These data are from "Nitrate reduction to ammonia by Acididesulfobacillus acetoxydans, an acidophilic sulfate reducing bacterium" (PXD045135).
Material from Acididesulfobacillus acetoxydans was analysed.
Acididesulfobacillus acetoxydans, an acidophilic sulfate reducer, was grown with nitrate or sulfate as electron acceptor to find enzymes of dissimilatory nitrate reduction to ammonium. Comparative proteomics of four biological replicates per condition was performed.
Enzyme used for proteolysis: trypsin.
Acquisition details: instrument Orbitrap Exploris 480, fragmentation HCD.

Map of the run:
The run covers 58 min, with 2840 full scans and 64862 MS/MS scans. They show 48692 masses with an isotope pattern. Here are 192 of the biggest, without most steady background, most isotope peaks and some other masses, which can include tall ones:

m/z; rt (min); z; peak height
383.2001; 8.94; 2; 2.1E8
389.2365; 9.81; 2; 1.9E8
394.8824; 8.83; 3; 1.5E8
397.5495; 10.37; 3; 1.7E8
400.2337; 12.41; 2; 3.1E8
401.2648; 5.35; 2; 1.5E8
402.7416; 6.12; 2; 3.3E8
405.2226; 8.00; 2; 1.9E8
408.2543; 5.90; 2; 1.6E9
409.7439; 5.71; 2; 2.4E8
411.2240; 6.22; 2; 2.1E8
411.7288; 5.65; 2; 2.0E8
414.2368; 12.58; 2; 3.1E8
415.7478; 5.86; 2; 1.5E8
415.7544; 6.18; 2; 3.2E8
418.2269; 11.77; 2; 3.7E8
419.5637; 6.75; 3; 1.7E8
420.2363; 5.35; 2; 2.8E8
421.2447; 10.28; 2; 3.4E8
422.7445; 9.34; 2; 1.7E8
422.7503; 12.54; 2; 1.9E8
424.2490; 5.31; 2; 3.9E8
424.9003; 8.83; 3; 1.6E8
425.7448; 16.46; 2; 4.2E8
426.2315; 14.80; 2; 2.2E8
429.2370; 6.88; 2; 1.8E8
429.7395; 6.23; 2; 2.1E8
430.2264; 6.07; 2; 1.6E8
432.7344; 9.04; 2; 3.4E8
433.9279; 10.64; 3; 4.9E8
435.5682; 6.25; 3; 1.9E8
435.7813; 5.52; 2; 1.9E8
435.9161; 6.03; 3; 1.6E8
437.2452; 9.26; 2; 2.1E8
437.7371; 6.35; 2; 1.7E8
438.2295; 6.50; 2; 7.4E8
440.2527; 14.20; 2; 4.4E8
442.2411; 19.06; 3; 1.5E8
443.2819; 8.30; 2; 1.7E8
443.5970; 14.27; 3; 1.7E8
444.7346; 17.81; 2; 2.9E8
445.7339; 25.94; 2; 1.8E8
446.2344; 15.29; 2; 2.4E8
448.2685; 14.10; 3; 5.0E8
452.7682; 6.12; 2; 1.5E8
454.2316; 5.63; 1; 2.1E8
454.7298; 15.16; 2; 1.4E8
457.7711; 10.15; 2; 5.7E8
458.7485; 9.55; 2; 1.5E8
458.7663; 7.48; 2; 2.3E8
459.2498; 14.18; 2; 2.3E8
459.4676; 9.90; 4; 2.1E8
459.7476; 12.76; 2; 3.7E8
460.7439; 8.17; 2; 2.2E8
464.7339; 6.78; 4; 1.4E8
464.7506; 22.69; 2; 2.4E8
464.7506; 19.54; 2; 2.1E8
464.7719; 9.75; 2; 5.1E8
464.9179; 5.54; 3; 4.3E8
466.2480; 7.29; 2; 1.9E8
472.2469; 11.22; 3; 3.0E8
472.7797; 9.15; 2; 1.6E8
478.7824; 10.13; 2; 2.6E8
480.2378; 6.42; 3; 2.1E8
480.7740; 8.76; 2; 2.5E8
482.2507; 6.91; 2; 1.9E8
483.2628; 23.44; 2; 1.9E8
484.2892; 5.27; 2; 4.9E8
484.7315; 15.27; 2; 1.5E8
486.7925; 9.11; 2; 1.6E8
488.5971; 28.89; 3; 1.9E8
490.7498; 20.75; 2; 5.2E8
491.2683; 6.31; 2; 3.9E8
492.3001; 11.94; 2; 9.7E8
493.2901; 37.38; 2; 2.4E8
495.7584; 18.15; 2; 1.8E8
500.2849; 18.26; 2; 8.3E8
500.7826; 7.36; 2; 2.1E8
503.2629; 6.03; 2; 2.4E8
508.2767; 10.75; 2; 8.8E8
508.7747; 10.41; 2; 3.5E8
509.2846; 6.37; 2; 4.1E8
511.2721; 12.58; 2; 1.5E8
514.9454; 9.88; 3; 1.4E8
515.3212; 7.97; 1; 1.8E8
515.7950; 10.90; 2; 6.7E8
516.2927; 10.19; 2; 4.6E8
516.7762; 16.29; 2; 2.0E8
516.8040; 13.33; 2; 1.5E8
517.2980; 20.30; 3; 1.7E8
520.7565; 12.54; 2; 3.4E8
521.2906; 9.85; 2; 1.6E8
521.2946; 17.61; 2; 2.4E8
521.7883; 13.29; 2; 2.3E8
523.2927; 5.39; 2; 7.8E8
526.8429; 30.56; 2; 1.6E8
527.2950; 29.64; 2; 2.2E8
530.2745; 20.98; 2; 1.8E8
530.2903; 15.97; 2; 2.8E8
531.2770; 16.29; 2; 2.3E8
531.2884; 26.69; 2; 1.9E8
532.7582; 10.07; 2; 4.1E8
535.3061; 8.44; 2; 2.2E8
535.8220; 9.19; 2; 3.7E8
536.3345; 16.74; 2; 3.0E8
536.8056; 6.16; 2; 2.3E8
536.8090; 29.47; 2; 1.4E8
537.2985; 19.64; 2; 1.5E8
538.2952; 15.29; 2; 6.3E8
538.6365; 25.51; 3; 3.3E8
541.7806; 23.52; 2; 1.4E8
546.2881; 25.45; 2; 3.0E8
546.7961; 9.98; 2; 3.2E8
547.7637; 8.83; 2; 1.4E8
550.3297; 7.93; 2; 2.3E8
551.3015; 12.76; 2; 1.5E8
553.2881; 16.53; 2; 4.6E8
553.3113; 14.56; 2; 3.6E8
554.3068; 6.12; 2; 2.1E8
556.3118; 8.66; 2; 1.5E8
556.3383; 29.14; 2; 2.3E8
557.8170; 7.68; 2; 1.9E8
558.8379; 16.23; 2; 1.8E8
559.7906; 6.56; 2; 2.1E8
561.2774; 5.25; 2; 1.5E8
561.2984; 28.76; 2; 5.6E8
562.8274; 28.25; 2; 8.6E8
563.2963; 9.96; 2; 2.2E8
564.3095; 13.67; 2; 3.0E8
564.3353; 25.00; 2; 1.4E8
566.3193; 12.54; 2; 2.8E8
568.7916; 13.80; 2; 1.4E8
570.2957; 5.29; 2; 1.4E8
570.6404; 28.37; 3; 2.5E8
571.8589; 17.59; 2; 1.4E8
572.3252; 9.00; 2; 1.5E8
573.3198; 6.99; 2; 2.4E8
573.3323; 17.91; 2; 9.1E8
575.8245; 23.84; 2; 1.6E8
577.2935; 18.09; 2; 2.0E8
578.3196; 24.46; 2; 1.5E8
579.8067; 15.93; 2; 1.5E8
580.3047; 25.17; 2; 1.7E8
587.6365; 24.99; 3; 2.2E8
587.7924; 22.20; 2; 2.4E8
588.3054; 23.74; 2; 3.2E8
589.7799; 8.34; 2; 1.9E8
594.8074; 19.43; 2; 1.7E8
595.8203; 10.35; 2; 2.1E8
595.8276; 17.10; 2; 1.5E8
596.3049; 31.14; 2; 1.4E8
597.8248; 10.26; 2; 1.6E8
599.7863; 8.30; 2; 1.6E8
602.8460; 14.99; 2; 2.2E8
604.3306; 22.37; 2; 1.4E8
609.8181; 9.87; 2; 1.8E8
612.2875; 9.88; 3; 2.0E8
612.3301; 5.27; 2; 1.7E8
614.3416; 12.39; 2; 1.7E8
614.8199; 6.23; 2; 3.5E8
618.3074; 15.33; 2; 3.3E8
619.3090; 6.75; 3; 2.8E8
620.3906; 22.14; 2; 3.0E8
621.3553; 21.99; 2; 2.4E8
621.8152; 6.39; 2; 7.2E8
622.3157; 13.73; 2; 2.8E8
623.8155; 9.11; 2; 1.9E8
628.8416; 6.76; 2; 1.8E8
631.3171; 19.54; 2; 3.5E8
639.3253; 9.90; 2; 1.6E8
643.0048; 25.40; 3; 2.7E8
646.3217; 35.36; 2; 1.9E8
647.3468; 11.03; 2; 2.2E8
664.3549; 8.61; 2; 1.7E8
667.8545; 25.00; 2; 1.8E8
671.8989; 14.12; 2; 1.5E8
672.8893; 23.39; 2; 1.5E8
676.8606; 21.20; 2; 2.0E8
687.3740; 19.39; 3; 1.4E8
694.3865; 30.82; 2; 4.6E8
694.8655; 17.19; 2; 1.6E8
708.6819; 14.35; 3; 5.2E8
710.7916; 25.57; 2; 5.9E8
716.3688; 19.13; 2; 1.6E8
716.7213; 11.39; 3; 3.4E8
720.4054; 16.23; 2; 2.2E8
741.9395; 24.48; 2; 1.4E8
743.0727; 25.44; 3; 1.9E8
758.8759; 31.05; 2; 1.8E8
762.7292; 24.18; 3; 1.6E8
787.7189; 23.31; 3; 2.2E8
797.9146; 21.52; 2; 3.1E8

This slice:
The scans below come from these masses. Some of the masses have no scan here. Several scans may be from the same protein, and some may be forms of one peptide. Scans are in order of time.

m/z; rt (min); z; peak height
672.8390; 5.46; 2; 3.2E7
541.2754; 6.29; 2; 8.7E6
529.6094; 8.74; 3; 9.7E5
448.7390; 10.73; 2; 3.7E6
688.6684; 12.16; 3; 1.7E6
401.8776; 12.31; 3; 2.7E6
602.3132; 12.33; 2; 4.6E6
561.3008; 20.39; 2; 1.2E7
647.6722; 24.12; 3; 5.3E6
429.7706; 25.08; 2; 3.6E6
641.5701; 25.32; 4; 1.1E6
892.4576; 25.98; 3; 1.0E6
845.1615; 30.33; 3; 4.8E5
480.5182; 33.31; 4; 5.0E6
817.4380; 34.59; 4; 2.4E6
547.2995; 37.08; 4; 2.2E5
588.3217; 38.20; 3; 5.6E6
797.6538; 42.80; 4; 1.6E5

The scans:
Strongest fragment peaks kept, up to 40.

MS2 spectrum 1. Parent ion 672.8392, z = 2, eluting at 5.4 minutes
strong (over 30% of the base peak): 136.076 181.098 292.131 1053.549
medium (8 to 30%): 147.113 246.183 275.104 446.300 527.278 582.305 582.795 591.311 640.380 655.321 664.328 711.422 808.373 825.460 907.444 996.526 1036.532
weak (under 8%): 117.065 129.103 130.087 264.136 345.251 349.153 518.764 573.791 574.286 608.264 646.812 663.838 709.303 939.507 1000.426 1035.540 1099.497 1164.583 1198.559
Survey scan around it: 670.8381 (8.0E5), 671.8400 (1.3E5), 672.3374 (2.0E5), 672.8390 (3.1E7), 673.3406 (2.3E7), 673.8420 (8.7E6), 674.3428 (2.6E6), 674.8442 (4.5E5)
Ions assigned: 147.11 (y1), 246.18 (y2), 345.25 (y3), 446.30 (y4), 640.38 (y6), 711.42 (y7), 825.46 (y8), 939.51 (y9), 996.53 (y10), 1053.55 (y11), 527.28 (y11++), 591.31 (y12++), 292.13 (b2), 349.15 (b3), 1000.43 (b10), 1099.50 (b11), 1198.56 (b12), 129.10 (y1-H2O), 130.09 (y1-NH3), 1035.54 (y11-H2O), 518.76 (y11-NH3++), 1164.58 (y12-NH3), 582.31 (y12-H2O++), 582.80 (y12-NH3++), 275.10 (b2-NH3), 264.14 (a2), 663.84 (precursor-H2O++), 664.33 (precursor-NH3++), 136.08 (imm Y)
First choice: YQGGNNAGHTVVK (confidence 99%)
Protein: Adenylosuccinate synthetase (purA, A0A8S0WE23)

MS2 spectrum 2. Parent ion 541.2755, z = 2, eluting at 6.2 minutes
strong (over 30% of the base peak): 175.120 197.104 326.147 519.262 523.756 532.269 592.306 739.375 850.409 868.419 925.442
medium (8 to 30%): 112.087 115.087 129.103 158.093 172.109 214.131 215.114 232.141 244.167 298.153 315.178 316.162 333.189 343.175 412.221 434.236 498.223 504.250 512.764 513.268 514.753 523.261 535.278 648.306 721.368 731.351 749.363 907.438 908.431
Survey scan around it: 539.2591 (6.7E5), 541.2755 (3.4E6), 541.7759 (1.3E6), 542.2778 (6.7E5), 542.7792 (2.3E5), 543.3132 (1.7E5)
Ions assigned: 175.12 (y1), 232.14 (y2), 333.19 (y3), 434.24 (y4), 592.31 (y6), 739.38 (y7), 868.42 (y8), 512.76 (y9++), 214.13 (b2), 343.18 (b3), 648.31 (b6), 749.36 (b7), 850.41 (b8), 907.44 (b9), 158.09 (y1-NH3), 215.11 (y2-NH3), 316.16 (y3-NH3), 721.37 (y7-H2O), 504.25 (y9-NH3++), 197.10 (b2-NH3), 326.15 (b3-NH3), 731.35 (b7-H2O), 315.18 (a3), 532.27 (precursor-H2O++), 112.09 (imm R-NH3)
First choice: GREFGTTTGR (confidence 99%)
Protein: Adenylosuccinate synthetase (purA, A0A8S0WE23)

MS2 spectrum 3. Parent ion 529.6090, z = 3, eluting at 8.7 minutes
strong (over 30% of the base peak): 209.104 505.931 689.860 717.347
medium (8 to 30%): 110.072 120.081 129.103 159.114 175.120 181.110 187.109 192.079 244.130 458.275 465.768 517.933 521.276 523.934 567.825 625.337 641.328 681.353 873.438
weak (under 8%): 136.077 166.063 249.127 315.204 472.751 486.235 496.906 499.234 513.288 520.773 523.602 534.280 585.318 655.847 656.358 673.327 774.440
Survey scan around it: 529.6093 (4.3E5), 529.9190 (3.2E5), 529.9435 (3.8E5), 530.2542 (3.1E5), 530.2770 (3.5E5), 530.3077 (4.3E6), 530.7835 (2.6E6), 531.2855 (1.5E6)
Ions assigned: 175.12 (y1), 567.83 (y10++), 625.34 (y11++), 689.86 (y12++), 505.93 (y13+++), 209.10 (b2), 681.35 (y12-NH3++), 181.11 (a2), 523.60 (precursor-H2O+++), 523.93 (precursor-NH3+++), 110.07 (imm H), 136.08 (imm Y)
First choice: AHEDAAREYGALKR (confidence 90%)
Protein: GrpB protein (DEACI_2916, A0A8S0Y3R3)

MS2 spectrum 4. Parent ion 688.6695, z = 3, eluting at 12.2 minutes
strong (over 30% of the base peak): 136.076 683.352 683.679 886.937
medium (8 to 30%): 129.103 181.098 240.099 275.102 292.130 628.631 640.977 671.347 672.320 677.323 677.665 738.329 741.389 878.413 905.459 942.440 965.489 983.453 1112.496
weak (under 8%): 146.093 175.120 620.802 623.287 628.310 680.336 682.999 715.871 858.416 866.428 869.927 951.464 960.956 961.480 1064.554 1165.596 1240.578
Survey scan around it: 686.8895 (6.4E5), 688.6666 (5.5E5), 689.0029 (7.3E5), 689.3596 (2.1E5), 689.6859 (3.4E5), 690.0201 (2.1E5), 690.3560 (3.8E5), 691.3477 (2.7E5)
Relative to scan 1, this peptide measures about 719.32 Da heavier. Recurring here: scan 1's b2. Moved by the same mass, divided by the ion's charge: scan 1's y1 to 866.43 (y7 here), y2 to 965.49 (y8 here), y3 to 1064.55 (y9 here), y11++ to 886.94 (y17++ here).
Ions assigned: 738.33 (y6), 866.43 (y7), 965.49 (y8), 1064.55 (y9), 1165.60 (y10), 680.34 (y12++), 715.87 (y13++), 858.42 (y16++), 886.94 (y17++), 292.13 (b2), 129.10 (y1-H2O), 671.35 (y12-H2O++), 878.41 (y17-NH3++), 942.44 (y18-NH3++), 275.10 (b2-NH3), 683.00 (precursor-NH3+++), 136.08 (imm Y)
First choice: YQGGNNAGHTVVKEGEEFK (confidence 99%)
Protein: Adenylosuccinate synthetase (purA, A0A8S0WE23)

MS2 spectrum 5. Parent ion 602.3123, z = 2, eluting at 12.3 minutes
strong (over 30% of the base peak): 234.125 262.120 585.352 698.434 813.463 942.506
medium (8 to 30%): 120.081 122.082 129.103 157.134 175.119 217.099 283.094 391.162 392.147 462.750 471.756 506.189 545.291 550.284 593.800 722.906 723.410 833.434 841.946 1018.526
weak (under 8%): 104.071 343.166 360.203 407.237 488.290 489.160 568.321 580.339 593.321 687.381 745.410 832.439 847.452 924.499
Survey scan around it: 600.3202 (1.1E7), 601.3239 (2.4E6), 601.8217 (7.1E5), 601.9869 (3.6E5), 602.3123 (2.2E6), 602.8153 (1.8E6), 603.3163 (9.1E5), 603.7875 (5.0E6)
Ions assigned: 175.12 (y1), 360.20 (y3), 488.29 (y4), 585.35 (y5), 698.43 (y6), 813.46 (y7), 407.24 (y7++), 942.51 (y8), 471.76 (y8++), 545.29 (y9++), 262.12 (b2), 391.16 (b3), 506.19 (b4), 568.32 (y5-NH3), 924.50 (y8-H2O), 462.75 (y8-H2O++), 489.16 (b4-NH3), 234.13 (a2), 593.80 (precursor-NH3++), 392.15 (FED internal), 120.08 (imm F)
First choice: NFEDLPKNAR (confidence 99%)
Protein: Adenylosuccinate synthetase (purA, A0A8S0WE23)

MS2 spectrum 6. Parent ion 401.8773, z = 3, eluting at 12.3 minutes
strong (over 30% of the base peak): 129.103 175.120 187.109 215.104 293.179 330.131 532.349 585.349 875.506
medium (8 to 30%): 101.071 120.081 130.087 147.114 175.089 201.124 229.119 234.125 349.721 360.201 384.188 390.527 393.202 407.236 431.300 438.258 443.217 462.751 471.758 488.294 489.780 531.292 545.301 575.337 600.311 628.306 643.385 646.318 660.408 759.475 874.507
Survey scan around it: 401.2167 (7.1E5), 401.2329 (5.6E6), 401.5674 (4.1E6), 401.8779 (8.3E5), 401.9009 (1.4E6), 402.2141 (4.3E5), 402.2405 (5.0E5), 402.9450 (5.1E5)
Same neutral mass as scan 5, at another charge and at about the same time. Recurring here: that scan's y1, y3, y4, y5, y7++ and y8++.
Ions assigned: 175.12 (y1), 360.20 (y3), 488.29 (y4), 585.35 (y5), 293.18 (y5++), 349.72 (y6++), 407.24 (y7++), 471.76 (y8++), 462.75 (y8-H2O++), 234.13 (a2), 120.08 (imm F)
First choice: NFEDLPKNAR (confidence 99%)
Protein: Adenylosuccinate synthetase (purA, A0A8S0WE23)
Likely also present: IDVDVQTGKVK (3+, m/z 401.23): 147.11 (y1), 229.12 (b2), 431.30 (y4), 443.22 (b4), 532.35 (y5), 660.41 (y6), 759.48 (y7), 874.51 (y8)

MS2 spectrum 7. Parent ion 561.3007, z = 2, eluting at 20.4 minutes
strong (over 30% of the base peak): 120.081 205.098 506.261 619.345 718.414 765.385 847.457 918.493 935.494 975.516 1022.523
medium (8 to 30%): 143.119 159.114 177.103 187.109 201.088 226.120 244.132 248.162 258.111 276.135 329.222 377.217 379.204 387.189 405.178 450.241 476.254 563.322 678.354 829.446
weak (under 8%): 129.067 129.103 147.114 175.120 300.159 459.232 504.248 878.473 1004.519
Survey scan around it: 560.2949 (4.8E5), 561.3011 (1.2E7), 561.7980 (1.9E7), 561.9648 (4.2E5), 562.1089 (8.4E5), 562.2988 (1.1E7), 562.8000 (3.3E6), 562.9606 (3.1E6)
Ions assigned: 147.11 (y1), 248.16 (y2), 379.20 (y3), 450.24 (y4), 563.32 (y5), 678.35 (y6), 765.39 (y7), 878.47 (y8), 935.49 (y9), 1022.52 (y10), 187.11 (b2), 244.13 (b3), 129.10 (y1-H2O), 1004.52 (y10-H2O), 226.12 (b3-H2O), 159.11 (a2), 300.16 (DLA internal), 387.19 (SDLA internal)
First choice: VSGISDLAMTK (confidence 99%)
Protein: Adenylosuccinate synthetase (purA, A0A8S0WE23)
Likely also present: FGAEVLETTR (2+, m/z 561.80): 175.12 (y1), 205.10 (b2), 276.14 (b3), 377.22 (y3), 405.18 (b4), 504.25 (b5), 506.26 (y4), 619.35 (y5), 718.41 (y6), 847.46 (y7), 918.49 (y8), 975.52 (y9)

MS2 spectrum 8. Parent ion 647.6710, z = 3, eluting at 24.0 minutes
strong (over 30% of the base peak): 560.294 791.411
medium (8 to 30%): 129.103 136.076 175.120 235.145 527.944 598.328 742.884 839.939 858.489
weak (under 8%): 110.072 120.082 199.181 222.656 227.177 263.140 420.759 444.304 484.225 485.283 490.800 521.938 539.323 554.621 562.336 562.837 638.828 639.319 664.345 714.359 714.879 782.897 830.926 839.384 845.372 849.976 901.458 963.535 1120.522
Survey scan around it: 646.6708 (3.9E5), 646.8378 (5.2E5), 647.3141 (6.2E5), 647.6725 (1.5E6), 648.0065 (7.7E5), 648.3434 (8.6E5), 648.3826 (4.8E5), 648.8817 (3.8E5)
Ions assigned: 175.12 (y1), 444.30 (y3), 222.66 (y3++), 420.76 (y7++), 485.28 (y8++), 598.33 (y10++), 742.88 (y13++), 791.41 (y14++), 527.94 (y14+++), 839.94 (y15++), 560.29 (y15+++), 263.14 (b2), 782.90 (y14-NH3++), 830.93 (y15-H2O++), 235.15 (a2), 484.23 (PPGTM internal), 136.08 (imm Y)
First choice: VYPPGTMPEEPIADLRR (confidence 99%)
Protein: Glutamate mutase sigma subunit (glmS, A0A8S0Y1I9)

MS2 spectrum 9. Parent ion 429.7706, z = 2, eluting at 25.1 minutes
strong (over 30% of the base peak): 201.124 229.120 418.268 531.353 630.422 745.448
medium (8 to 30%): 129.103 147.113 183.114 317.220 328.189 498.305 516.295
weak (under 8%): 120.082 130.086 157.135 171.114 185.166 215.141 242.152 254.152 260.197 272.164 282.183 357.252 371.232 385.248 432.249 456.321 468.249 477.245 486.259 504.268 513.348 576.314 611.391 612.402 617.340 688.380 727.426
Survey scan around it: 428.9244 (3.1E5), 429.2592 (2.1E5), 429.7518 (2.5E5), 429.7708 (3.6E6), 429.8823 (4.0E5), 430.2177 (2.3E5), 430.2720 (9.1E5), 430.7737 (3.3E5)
Ions assigned: 147.11 (y1), 260.20 (y2), 317.22 (y3), 418.27 (y4), 531.35 (y5), 630.42 (y6), 745.45 (y7), 229.12 (b2), 328.19 (b3), 129.10 (y1-H2O), 130.09 (y1-NH3), 513.35 (y5-H2O), 201.12 (a2), 171.11 (GL internal), 215.14 (LT internal), 254.15 (LTG-H2O internal), 272.16 (LTG internal), 371.23 (VLTG internal), 385.25 (LTGL internal)
First choice: LDVLTGLK (confidence 99%)
Protein: Adenylosuccinate synthetase (purA, A0A8S0WE23)

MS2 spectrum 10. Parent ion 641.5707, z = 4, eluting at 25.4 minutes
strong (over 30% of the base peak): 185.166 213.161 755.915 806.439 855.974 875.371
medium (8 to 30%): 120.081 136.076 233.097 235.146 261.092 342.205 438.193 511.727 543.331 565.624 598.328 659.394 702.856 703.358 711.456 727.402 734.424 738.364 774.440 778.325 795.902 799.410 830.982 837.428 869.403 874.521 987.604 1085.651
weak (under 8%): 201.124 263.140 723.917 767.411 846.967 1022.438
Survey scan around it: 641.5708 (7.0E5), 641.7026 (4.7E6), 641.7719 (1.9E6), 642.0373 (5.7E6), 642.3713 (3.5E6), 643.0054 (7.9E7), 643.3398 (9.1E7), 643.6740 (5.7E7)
Ions assigned: 598.33 (y10++), 799.41 (y14++), 565.62 (y15+++), 869.40 (b7), 120.08 (imm F), 136.08 (imm Y)
First choice: MGFDRVYPPGTM(ox)PEEPIADLRR (confidence 60%)
Protein: Glutamate mutase sigma subunit (glmS, A0A8S0Y1I9), if the peptide is right

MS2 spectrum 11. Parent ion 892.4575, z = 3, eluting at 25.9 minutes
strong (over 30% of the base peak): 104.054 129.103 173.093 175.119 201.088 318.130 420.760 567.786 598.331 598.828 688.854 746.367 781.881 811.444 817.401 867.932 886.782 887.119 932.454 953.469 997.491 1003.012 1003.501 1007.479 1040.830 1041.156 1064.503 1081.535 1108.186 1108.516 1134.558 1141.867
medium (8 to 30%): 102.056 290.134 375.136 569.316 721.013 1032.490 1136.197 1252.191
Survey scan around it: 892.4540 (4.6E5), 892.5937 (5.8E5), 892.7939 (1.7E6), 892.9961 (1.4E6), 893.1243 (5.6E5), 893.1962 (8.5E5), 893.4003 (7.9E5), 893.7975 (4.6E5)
Against scan 8, the neutral mass is about 734.36 Da heavier. The peaks in common include scan 8's y1, y7++ and y10++. Moved by the same mass: that scan's b2 to 997.49 (b8 here).
Ions assigned: 175.12 (y1), 420.76 (y7++), 598.33 (y10++), 290.13 (b5++), 997.49 (b8), 817.40 (b7-NH3), 886.78 (precursor-NH3+++), 102.06 (imm E), 104.05 (imm M), 598.83 (y10++ isotope), 887.12 (precursor-NH3+++ isotope)
First choice: KMGFDRVYPPGTMPEEPIADLRR (confidence 60%)
Protein: Glutamate mutase sigma subunit (glmS, A0A8S0Y1I9), if the peptide is right

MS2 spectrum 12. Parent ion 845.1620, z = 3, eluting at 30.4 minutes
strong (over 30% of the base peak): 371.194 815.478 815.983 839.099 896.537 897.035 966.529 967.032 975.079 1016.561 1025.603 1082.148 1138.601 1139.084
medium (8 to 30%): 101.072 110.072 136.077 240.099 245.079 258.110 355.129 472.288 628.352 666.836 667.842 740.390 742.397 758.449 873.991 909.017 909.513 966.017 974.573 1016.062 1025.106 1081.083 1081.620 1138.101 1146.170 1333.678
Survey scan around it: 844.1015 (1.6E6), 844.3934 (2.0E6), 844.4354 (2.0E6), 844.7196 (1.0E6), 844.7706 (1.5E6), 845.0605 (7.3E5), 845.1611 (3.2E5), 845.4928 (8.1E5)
Ions assigned: 897.04 (y17++), 975.08 (y19++), 1025.60 (y20++), 1082.15 (y21++), 1146.17 (y22++), 371.19 (b3), 101.07 (imm Q)
First choice: IEQLTGVPVTLVAVGPGREQ(deam)TIVR (confidence 40%)
Protein: Adenylosuccinate synthetase (purA, A0A8S0WE23), if the peptide is right

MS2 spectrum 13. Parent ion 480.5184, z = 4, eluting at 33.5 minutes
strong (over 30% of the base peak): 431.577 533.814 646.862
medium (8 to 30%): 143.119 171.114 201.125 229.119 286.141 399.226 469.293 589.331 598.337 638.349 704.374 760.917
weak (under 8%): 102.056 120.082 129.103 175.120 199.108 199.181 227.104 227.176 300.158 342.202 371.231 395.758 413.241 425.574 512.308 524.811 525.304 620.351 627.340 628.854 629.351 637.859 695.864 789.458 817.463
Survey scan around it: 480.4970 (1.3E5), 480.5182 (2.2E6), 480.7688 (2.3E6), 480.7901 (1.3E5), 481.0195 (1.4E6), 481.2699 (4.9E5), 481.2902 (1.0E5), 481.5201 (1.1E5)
Ions assigned: 175.12 (y1), 395.76 (y6++), 469.29 (y7++), 533.81 (y8++), 598.34 (y9++), 646.86 (y10++), 431.58 (y10+++), 704.37 (y11++), 760.92 (y12++), 817.46 (y13++), 171.11 (b2), 286.14 (b3), 399.23 (b4), 512.31 (b5), 627.34 (b6), 524.81 (y8-H2O++), 525.30 (y8-NH3++), 589.33 (y9-H2O++), 637.86 (y10-H2O++), 638.35 (y10-NH3++), 695.86 (y11-NH3++), 143.12 (a2), 371.23 (a4), 199.11 (PE-CO internal), 199.18 (LL-CO internal), 201.13 (DL-CO internal), 227.10 (PE internal), 227.18 (LL internal), 229.12 (DL internal), 300.16 (ADL internal), 342.20 (DLL internal), 413.24 (ADLL internal), 102.06 (imm E), 120.08 (imm F)
First choice: VADLLDPEEFAFKLRR (confidence 99%)
Protein: Adenylosuccinate synthetase (purA, A0A8S0WE23)

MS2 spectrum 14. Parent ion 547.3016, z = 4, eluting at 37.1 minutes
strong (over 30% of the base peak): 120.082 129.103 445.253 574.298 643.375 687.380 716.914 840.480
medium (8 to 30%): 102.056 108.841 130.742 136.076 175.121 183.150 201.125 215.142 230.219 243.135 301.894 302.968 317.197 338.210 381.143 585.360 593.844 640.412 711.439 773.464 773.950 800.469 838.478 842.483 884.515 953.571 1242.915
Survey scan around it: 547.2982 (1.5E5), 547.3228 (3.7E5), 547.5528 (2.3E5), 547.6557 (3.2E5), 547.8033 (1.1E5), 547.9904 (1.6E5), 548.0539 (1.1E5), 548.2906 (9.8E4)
Ions assigned: none made
First choice: no confident match
Some peaks fit a peptide that may have been co-isolated: VKALDIAEILEQARA (3+, m/z 547.32): 445.25 (y4), 574.30 (y5), 687.38 (y6), 711.44 (b7), 840.48 (b8), 953.57 (b9)

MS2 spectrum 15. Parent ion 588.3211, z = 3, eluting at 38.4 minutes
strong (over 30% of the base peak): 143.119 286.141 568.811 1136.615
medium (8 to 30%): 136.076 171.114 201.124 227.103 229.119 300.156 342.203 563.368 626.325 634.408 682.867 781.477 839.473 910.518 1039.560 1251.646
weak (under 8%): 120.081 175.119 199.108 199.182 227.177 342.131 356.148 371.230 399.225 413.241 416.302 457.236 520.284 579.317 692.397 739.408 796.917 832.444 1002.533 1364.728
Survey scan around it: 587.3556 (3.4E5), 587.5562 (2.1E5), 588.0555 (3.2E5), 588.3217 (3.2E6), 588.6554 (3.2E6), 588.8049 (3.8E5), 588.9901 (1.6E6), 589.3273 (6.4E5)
Against scan 13, the neutral mass is about 156.10 Da lighter. Recurring here: scan 13's b2, b3, b4 and y1. Shifted by that mass, divided by the ion's charge: that scan's y9++ to 520.28 (y8++ here), y10++ to 568.81 (y9++ here), y11++ to 626.33 (y10++ here), y12++ to 682.87 (y11++ here), y13++ to 739.41 (y12++ here).
Ions assigned: 175.12 (y1), 416.30 (y3), 563.37 (y4), 634.41 (y5), 781.48 (y6), 910.52 (y7), 1039.56 (y8), 520.28 (y8++), 1136.62 (y9), 568.81 (y9++), 1251.65 (y10), 626.33 (y10++), 1364.73 (y11), 682.87 (y11++), 739.41 (y12++), 796.92 (y13++), 832.44 (y14++), 171.11 (b2), 286.14 (b3), 399.23 (b4), 143.12 (a2), 371.23 (a4), 199.11 (PE-CO internal), 199.18 (LL-CO internal), 201.12 (DL-CO internal), 227.10 (PE internal), 227.18 (LL internal), 229.12 (DL internal), 300.16 (ADL internal), 342.13 (DPE internal), 342.20 (DLL internal), 356.15 (PEE internal), 413.24 (ADLL internal), 120.08 (imm F)
First choice: VADLLDPEEFAFKLR (confidence 99%)
Protein: Adenylosuccinate synthetase (purA, A0A8S0WE23)
Likely also present: SSYFLDGLFK (2+, m/z 588.81): 579.32 (y5), 692.40 (y6), 839.47 (y7), 1002.53 (y8)

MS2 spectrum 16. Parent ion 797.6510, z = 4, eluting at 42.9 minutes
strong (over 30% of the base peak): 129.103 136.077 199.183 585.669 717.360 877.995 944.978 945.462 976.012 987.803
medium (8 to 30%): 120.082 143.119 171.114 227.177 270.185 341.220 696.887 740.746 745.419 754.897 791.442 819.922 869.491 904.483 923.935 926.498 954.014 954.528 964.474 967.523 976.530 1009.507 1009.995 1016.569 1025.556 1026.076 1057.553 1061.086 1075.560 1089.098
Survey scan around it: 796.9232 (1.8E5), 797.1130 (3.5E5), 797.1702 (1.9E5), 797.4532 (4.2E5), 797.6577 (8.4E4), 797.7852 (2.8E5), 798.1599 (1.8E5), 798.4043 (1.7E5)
Ions assigned: 745.42 (y6), 696.89 (y12++), 819.92 (y14++), 944.98 (y16++), 1009.51 (y17++), 987.80 (y25+++), 227.18 (b2), 1057.55 (b9), 1075.56 (y9-NH3), 199.18 (a2), 120.08 (imm F), 136.08 (imm Y)
First choice: LLAERFPDDIESYMDGKDSFIKELEAR (confidence 60%)
Protein: GrpB protein (DEACI_2916, A0A8S0Y3R3), if the peptide is right

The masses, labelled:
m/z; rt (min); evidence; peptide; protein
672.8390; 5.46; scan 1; YQGGNNAGHTVVK; purA
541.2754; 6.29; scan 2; GREFGTTTGR; purA
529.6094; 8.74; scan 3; AHEDAAREYGALKR; GrpB protein (A0A8S0Y3R3)
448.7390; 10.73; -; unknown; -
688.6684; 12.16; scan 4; YQGGNNAGHTVVKEGEEFK; purA
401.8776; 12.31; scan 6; NFEDLPKNAR; purA
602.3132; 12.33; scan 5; NFEDLPKNAR; purA
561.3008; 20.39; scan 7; VSGISDLAMTK; purA
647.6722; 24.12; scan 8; VYPPGTMPEEPIADLRR; glmS
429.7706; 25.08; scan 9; LDVLTGLK; purA
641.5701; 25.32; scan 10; MGFDRVYPPGTM(ox)PEEPIADLRR (uncertain); glmS, if the peptide is right
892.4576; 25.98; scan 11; KMGFDRVYPPGTMPEEPIADLRR (uncertain); glmS, if the peptide is right
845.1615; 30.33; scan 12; IEQLTGVPVTLVAVGPGREQ(deam)TIVR (only a guess); purA, if the peptide is right
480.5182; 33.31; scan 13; VADLLDPEEFAFKLRR; purA
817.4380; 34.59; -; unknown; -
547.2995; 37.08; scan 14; unknown; -
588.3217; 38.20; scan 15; VADLLDPEEFAFKLR; purA
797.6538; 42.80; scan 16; LLAERFPDDIESYMDGKDSFIKELEAR (uncertain); GrpB protein (A0A8S0Y3R3), if the peptide is right

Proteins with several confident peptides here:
- Scans 1, 2, 4, 5, 6, 7, 9, 13 and 15: 8 peptides of Adenylosuccinate synthetase (purA, A0A8S0WE23). These scans cover residues 33-51, 147-162, 293-302, 320-338 and 385-394 of its 427 residues. Scan 12 may belong here too.